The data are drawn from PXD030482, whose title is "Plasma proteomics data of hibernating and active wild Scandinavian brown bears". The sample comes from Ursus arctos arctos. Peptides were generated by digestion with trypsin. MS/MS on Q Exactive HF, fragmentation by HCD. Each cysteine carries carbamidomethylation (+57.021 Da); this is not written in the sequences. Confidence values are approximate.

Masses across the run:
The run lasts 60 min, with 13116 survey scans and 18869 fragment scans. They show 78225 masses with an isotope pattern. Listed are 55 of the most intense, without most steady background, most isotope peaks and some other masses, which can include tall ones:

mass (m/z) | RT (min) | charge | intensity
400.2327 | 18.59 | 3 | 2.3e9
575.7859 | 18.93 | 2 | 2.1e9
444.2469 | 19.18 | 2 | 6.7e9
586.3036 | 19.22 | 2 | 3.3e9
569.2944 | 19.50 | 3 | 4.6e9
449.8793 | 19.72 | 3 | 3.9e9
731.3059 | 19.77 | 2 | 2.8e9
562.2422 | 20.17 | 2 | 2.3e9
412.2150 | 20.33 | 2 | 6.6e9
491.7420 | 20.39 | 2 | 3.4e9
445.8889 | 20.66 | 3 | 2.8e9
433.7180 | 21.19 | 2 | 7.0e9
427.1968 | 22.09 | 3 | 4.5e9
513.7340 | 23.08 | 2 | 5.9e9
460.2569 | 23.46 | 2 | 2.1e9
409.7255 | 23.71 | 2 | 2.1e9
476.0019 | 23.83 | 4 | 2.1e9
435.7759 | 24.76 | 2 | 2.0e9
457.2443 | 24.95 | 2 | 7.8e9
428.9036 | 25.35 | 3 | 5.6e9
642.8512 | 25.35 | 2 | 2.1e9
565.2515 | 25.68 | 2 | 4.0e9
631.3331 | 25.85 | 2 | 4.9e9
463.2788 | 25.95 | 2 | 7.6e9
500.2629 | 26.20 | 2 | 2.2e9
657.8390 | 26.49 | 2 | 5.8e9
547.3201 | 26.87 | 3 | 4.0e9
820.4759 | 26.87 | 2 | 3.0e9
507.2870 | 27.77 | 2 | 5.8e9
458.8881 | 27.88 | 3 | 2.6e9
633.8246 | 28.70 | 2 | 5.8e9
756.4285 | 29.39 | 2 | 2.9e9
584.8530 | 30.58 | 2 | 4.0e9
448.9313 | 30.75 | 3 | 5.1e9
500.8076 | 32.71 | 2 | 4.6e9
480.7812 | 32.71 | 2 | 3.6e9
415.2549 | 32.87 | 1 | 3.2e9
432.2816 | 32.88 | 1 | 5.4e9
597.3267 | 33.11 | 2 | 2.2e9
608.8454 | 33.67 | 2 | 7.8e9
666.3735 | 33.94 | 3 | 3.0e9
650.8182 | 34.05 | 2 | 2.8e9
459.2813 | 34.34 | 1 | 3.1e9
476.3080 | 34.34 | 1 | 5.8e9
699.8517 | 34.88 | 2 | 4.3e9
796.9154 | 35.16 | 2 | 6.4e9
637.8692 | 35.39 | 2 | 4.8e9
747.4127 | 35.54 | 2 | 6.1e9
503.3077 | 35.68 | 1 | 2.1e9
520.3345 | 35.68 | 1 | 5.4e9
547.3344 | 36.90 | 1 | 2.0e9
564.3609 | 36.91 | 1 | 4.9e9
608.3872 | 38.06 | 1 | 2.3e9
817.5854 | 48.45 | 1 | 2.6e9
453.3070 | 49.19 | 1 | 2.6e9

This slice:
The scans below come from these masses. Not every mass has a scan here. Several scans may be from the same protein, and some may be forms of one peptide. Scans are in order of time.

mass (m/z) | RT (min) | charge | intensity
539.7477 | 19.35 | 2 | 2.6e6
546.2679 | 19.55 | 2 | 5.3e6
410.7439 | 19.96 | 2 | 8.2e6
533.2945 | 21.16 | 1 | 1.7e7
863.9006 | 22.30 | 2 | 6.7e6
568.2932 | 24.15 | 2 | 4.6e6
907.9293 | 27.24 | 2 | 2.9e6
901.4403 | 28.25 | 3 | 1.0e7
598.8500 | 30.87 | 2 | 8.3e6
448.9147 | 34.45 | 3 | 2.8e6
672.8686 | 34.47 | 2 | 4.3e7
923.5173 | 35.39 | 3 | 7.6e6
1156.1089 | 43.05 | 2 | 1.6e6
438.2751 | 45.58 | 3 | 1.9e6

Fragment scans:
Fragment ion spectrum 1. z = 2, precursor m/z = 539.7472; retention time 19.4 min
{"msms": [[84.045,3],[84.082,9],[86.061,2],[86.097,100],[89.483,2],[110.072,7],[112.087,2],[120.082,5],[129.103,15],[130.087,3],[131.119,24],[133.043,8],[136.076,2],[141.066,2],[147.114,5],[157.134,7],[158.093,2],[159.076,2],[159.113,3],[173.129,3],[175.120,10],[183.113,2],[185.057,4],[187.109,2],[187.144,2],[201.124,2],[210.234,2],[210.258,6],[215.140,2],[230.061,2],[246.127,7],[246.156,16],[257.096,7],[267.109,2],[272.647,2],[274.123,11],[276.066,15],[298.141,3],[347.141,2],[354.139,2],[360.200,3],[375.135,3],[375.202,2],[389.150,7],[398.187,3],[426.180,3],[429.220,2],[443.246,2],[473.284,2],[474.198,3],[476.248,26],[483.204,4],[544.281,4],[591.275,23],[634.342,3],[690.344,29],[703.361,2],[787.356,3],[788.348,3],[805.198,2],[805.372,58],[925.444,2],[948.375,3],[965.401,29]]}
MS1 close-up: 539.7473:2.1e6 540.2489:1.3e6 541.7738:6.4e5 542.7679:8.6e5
Candidate sequences: {"ICDVDTEAR": "99%"}
Protein: Coagulation factor XII (F12, A0A452SEA3, Ursus americanus)
Peak annotations:
mz,ion
84.045,immonium E-H2O
86.097,immonium L/I
112.087,immonium R-NH3
133.043,immonium C(cam)
158.093,y1-NH3
175.120,y1
246.127,a2
246.156,y2
274.123,b2
276.066,internal CD
375.135,internal CDV
375.202,y3
389.150,b3
474.198,y8-H2O++
476.248,y4
483.204,y8++
591.275,y5
690.344,y6
787.356,y7-H2O
788.348,y7-NH3
805.372,y7
948.375,y8-NH3
965.401,y8

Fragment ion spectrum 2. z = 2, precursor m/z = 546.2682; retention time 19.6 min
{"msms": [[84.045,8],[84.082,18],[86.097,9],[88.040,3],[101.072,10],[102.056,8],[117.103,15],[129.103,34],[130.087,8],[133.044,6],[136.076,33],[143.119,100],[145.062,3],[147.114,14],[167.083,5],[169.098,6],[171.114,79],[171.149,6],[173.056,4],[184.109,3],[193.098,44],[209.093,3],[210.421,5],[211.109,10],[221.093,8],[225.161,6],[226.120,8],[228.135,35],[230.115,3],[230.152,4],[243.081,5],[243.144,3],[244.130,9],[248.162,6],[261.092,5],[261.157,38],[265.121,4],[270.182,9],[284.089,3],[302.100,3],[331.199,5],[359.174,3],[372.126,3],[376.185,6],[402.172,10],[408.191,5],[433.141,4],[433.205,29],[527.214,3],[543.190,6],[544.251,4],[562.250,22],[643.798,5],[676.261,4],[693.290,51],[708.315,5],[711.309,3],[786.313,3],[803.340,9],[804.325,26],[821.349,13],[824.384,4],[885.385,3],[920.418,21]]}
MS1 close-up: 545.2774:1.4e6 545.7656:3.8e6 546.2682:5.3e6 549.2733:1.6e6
Candidate sequences: {"AVVQMEGDNK selected as M+1": "99%"}
Protein: Fatty acid-binding protein, liver (FABP1, A0A452RYX4, Ursus americanus)
Peak annotations:
mz,ion
84.045,immonium E-H2O
84.082,immonium K-NH3
88.040,immonium D
101.072,immonium Q
102.056,immonium E
129.103,y1-H2O
130.087,y1-NH3
143.119,a2
145.062,internal GD-CO
147.114,y1
171.114,b2
173.056,internal GD
228.135,internal VQ
243.081,internal ME-H2O
244.130,y2-NH3
261.092,internal ME
261.157,y2
270.182,b3
284.089,internal EGD-H2O
302.100,internal EGD
359.174,internal VQM
376.185,y3
402.172,y7-H2O++
433.141,internal MEGD
433.205,y4
562.250,y5
676.261,y6-NH3
693.290,y6
803.340,y7-H2O
804.325,y7-NH3
821.349,y7
920.418,y8

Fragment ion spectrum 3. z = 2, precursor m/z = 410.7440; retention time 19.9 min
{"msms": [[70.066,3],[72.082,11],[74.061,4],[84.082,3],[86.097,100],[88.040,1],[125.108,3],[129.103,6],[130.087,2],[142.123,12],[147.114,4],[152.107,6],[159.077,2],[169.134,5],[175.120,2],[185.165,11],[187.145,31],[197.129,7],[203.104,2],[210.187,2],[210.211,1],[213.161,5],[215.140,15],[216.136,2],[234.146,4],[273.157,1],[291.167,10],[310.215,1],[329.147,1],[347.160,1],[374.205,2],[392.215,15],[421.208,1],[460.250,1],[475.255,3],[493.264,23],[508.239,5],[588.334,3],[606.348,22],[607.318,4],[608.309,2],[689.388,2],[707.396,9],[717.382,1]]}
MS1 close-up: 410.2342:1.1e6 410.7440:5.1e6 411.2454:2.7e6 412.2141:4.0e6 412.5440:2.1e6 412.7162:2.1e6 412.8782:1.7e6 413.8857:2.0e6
Candidate sequences: {"LTITTGSK": "99%"}
Protein: Fatty acid-binding protein, liver (FABP1, A0A452RYX4, Ursus americanus)
Peak annotations:
mz,ion
74.061,immonium T
84.082,immonium K-NH3
86.097,immonium L/I
129.103,y1-H2O
130.087,y1-NH3
147.114,y1
159.077,internal TG
187.145,a2
197.129,b2-H2O
203.104,internal TT
215.140,b2
216.136,y2-H2O
234.146,y2
273.157,y3-H2O
291.167,y3
310.215,b3-H2O
347.160,internal TTGS
374.205,y4-H2O
392.215,y4
475.255,y5-H2O
493.264,y5
588.334,y6-H2O
606.348,y6
689.388,y7-H2O
707.396,y7

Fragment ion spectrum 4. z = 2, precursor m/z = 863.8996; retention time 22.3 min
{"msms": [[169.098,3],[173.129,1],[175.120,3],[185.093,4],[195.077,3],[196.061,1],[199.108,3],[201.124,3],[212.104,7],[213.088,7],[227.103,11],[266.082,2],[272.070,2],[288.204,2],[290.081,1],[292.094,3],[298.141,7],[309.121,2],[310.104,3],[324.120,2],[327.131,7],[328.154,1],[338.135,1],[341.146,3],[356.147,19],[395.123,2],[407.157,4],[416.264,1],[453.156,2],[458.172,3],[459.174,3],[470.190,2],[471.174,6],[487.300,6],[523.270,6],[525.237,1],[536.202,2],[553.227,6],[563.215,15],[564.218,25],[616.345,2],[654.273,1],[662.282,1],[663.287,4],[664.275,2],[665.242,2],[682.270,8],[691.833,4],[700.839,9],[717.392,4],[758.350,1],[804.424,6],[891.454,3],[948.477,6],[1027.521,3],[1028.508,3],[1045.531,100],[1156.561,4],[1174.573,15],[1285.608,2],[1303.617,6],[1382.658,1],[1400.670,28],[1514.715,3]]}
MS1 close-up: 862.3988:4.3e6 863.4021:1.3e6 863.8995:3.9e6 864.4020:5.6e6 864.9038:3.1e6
Candidate sequences: {"DPNPEEPGSSTEAQIR": "99%"}
Protein: Superoxide dismutase [Cu-Zn] (SOD3, A0A452R3E5, Ursus americanus)
Peak annotations:
mz,ion
175.120,y1
185.093,a2
195.077,b2-H2O
199.108,internal PE-CO
212.104,internal PN
213.088,b2
227.103,internal PE
288.204,y2
309.121,b3-H2O
310.104,b3-NH3
327.131,b3
338.135,internal PEE-H2O
341.146,internal NPE
356.147,internal PEE
407.157,b4-NH3
416.264,y3
470.190,internal NPEE
487.300,y4
523.270,y10++
536.202,b5-NH3
553.227,b5
616.345,y5
654.273,a6
665.242,b6-NH3
682.270,b6
691.833,y13-H2O++
700.839,y13++
717.392,y6
804.424,y7
891.454,y8
948.477,y9
1027.521,y10-H2O
1028.508,y10-NH3
1045.531,y10
1156.561,y11-H2O
1174.573,y11
1285.608,y12-H2O
1303.617,y12
1382.658,y13-H2O
1400.670,y13
1514.715,y14

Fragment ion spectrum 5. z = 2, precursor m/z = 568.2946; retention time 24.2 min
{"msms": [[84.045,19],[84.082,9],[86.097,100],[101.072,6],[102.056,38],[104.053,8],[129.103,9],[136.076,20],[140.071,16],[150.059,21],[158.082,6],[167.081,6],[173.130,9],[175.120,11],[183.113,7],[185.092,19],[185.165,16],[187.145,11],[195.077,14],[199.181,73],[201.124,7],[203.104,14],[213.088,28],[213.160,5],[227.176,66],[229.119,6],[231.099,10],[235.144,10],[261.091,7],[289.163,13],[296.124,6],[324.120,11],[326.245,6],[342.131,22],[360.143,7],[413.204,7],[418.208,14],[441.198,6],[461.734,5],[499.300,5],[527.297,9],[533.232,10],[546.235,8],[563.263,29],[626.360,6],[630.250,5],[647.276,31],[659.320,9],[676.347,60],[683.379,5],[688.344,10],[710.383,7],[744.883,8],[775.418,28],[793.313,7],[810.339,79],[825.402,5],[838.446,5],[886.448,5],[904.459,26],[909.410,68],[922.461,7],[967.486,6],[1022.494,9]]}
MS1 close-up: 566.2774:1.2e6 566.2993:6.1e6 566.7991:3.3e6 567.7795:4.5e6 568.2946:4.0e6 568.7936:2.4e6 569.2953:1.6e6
Candidate sequences: {"LLVYNDENR": "75%"}
Peak annotations:
mz,ion
84.045,immonium E-H2O
86.097,immonium L/I
102.056,immonium E
136.076,immonium Y
175.120,y1
185.165,internal LV-CO
199.181,a2
213.160,internal LV
227.176,b2
289.163,y2
326.245,b3
418.208,y3
533.232,y4
630.250,y5-NH3
647.276,y5
793.313,y6-NH3
810.339,y6
909.410,y7
1022.494,y8

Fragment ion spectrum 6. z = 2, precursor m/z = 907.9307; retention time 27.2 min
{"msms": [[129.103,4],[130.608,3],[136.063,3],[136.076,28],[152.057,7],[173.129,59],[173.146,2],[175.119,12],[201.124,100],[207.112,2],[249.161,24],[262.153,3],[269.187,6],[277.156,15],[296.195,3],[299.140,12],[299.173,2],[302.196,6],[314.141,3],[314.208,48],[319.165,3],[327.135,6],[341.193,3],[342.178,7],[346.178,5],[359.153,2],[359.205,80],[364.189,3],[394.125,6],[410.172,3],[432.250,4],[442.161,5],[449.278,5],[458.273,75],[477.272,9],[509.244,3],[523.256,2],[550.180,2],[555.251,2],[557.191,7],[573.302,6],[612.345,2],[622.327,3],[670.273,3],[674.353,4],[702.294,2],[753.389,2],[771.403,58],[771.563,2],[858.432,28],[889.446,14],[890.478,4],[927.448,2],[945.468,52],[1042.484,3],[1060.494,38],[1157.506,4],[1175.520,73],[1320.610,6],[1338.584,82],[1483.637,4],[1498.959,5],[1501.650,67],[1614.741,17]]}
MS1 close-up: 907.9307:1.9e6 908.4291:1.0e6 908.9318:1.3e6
Candidate sequences: {"TVIYYDDSSPTDVPSR": "99%"}
Protein: Ig-like domain-containing protein (A0A452QHN0, Ursus americanus)
Peak annotations:
mz,ion
136.076,immonium Y
173.129,a2
175.119,y1
201.124,b2
249.161,internal IY-CO
262.153,y2
277.156,internal IY
296.195,b3-H2O
299.140,internal YY-CO
314.208,b3
327.135,internal YY
341.193,y3-H2O
342.178,y3-NH3
359.205,y3
394.125,internal YDD
442.161,internal YYD
449.278,a4
458.273,y4
477.272,b4
555.251,internal IYYD
557.191,internal YYDD
573.302,y5
622.327,b5-H2O
674.353,y6
753.389,y7-H2O
771.403,y7
858.432,y8
927.448,y9-H2O
945.468,y9
1042.484,y10-H2O
1060.494,y10
1157.506,y11-H2O
1175.520,y11
1338.584,y12
1483.637,y13-H2O
1501.650,y13
1614.741,y14

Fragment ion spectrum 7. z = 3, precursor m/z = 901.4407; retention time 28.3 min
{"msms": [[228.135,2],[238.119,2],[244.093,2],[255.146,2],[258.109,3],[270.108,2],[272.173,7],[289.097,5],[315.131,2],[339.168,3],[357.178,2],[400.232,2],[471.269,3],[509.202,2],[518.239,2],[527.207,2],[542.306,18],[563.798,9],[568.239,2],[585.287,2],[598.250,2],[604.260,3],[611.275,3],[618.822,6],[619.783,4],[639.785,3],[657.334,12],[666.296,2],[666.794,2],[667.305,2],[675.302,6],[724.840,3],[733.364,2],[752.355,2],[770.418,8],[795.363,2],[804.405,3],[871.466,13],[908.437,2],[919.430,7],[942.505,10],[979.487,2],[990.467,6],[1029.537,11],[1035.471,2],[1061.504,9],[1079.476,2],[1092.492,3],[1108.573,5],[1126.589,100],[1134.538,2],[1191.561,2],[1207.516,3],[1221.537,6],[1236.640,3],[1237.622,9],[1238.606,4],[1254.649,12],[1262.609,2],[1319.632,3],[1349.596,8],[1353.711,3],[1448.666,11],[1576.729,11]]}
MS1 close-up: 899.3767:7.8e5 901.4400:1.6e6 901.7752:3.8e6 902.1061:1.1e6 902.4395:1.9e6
Candidate sequences: {"AADGPDAALHAACQVQPSATLDAAQPR": "99%"}
Protein: Superoxide dismutase [Cu-Zn] (SOD3, A0A452R3E5, Ursus americanus)
Peak annotations:
mz,ion
228.135,internal QV
244.093,internal ADG
255.146,y2-NH3
258.109,b3
270.108,internal DGP
272.173,y2
289.097,internal CQ
315.131,b4
357.178,internal PSAT
400.232,y3
471.269,y4
509.202,b6-H2O
527.207,b6
542.306,y5
563.798,y11++
585.287,internal PSATLD
598.250,b7
611.275,b13++
618.822,y12-H2O++
657.334,y6
666.296,b14-H2O++
666.794,b14-NH3++
675.302,b14++
724.840,b15++
770.418,y7
871.466,y8
919.430,b10
942.505,y9
990.467,b11
1029.537,y10
1061.504,b12
1108.573,y11-H2O
1126.589,y11
1221.537,b13
1236.640,y12-H2O
1237.622,y12-NH3
1254.649,y12
1349.596,b14
1353.711,y13
1448.666,b15
1576.729,b16

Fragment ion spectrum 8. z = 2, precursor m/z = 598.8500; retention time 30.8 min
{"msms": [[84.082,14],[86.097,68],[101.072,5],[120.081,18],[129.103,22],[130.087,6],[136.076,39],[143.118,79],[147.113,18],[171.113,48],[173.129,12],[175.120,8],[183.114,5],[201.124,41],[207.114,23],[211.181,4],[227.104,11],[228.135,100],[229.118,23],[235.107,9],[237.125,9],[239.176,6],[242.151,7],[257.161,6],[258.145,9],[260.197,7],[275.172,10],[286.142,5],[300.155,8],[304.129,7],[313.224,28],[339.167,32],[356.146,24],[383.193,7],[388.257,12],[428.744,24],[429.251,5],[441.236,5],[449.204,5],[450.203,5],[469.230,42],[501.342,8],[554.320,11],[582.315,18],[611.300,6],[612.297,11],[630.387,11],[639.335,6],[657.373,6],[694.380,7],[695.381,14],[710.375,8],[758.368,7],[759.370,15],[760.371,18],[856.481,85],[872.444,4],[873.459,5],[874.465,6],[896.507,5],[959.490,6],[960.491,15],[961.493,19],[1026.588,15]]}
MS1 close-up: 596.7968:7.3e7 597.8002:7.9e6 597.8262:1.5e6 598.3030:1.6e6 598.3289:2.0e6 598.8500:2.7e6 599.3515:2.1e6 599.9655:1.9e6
Candidate sequences: {"AVGLPEELIQK": "99%"}
Protein: Fatty acid-binding protein, liver (FABP1, A0A452RYX4, Ursus americanus)
Peak annotations:
mz,ion
84.082,immonium K-NH3
86.097,immonium L/I
101.072,immonium Q
129.103,y1-H2O
130.087,y1-NH3
143.118,a2
147.113,y1
171.113,b2
227.104,internal PE
228.135,b3
242.151,internal IQ
257.161,y2-H2O
258.145,y2-NH3
275.172,y2
356.146,internal PEE
388.257,y3
428.744,y7++
469.230,internal LPEE
501.342,y4
554.320,y10-H2O++
582.315,internal PEELI
630.387,y5
710.375,internal PEELIQ
856.481,y7
1026.588,y9

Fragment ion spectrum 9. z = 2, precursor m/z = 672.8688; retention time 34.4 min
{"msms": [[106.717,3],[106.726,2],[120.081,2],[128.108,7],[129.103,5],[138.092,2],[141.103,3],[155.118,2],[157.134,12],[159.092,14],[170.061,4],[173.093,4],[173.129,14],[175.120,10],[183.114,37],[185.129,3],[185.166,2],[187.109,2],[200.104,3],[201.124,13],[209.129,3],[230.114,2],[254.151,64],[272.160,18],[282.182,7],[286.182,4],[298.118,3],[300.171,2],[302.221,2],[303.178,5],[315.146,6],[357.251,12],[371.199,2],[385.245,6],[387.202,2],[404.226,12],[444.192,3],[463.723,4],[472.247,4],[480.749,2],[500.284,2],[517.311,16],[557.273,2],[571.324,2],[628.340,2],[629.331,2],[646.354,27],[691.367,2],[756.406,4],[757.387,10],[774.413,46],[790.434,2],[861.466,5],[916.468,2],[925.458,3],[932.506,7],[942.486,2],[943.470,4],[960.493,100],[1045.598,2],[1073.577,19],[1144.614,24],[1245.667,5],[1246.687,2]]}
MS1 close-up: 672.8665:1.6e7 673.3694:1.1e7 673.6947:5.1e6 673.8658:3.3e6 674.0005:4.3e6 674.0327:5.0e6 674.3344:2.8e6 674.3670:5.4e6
Candidate sequences: {"VTAIWQELTQR": "99%"}
Protein: Superoxide dismutase [Cu-Zn] (SOD3, A0A452R3E5, Ursus americanus)
Peak annotations:
mz,ion
157.134,internal AI-CO
159.092,immonium W
173.093,internal TA
173.129,a2
175.120,y1
183.114,b2-H2O
185.129,internal AI
201.124,b2
230.114,internal TQ
254.151,b3-H2O
272.160,b3
300.171,internal IW
303.178,y2
315.146,internal WQ
357.251,a4
385.245,b4
387.202,y3-NH3
404.226,y3
444.192,internal WQE
480.749,y7++
500.284,y4-NH3
517.311,y4
557.273,internal IWQE
571.324,b5
628.340,y5-H2O
629.331,y5-NH3
646.354,y5
756.406,y6-H2O
757.387,y6-NH3
774.413,y6
942.486,y7-H2O
943.470,y7-NH3
960.493,y7
1073.577,y8
1144.614,y9
1245.667,y10
Apparently also in the isolation window: VSLLAAVDEATKK, charge 2, m/z 672.89; its peaks: b2 187.109, y6 691.367, y7 790.434, y8 861.466, y9 932.506, y10 1045.598

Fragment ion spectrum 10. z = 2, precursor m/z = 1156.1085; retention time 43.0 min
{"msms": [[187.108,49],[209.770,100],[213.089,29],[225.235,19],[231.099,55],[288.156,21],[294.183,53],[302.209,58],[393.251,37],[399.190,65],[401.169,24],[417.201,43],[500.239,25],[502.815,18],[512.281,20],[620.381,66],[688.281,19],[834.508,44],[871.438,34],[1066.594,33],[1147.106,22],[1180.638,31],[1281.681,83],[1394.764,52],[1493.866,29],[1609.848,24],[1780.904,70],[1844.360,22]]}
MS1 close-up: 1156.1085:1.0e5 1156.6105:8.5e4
Candidate sequences: {"SVTELN[+0.9840]GDVITNTMTLGGIVFK selected as M+1": "85%"}
Protein: Fatty acid-binding protein, liver (FABP1, A0A452RYX4, Ursus americanus)
Peak annotations:
mz,ion
187.108,b2
213.089,internal TE-H2O
231.099,internal TE
288.156,b3
294.183,y2
393.251,y3
399.190,b4-H2O
401.169,internal LN[+0.9840]GD
417.201,b4
512.281,b5-H2O
620.381,y6
834.508,y8
1066.594,y10
1147.106,prec-NH3++
1180.638,y11
1281.681,y12
1394.764,y13
1493.866,y14
1780.904,y17

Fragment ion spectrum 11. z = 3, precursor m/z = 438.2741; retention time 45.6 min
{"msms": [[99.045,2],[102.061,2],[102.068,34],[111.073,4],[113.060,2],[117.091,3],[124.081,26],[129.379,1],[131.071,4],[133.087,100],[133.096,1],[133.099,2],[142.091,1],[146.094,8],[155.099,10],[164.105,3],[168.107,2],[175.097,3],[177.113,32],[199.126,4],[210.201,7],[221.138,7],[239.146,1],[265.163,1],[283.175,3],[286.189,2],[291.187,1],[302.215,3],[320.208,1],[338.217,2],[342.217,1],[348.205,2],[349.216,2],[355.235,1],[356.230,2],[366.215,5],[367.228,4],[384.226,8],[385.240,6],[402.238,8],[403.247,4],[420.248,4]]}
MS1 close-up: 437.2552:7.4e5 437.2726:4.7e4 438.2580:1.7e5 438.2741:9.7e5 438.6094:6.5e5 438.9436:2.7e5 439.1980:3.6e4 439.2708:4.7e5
Candidate sequences: not identified

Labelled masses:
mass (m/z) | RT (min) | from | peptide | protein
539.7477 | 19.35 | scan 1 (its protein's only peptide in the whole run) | ICDVDTEAR | F12 (rests on one peptide)
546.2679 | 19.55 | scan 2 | AVVQMEGDNK selected as M+1 | FABP1
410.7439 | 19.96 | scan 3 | LTITTGSK | FABP1
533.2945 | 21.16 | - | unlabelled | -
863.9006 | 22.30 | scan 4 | DPNPEEPGSSTEAQIR | SOD3
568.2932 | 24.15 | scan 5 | LLVYNDENR (uncertain) | -
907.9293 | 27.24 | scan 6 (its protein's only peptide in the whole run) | TVIYYDDSSPTDVPSR | Ig-like domain-containing protein (A0A452QHN0) (rests on one peptide)
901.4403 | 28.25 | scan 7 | AADGPDAALHAACQVQPSATLDAAQPR | SOD3
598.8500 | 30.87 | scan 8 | AVGLPEELIQK | FABP1
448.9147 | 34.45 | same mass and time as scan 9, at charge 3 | VTAIWQELTQR | SOD3
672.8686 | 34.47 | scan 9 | VTAIWQELTQR | SOD3
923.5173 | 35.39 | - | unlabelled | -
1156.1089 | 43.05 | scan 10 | SVTELN[+0.9840]GDVITNTMTLGGIVFK selected as M+1 | FABP1
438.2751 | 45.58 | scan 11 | unlabelled | -

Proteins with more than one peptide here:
- Scans 2, 3, 8 and 10: 4 peptides of Fatty acid-binding protein, liver (FABP1, A0A452RYX4, Ursus americanus). These scans cover residues 21-31, 50-57, 81-90 and 100-121 of its 127 residues.
- Scans 4, 7 and 9: 3 peptides of Superoxide dismutase [Cu-Zn] (SOD3, A0A452R3E5, Ursus americanus). These scans cover residues 23-38, 44-54 and 57-83 of its 247 residues.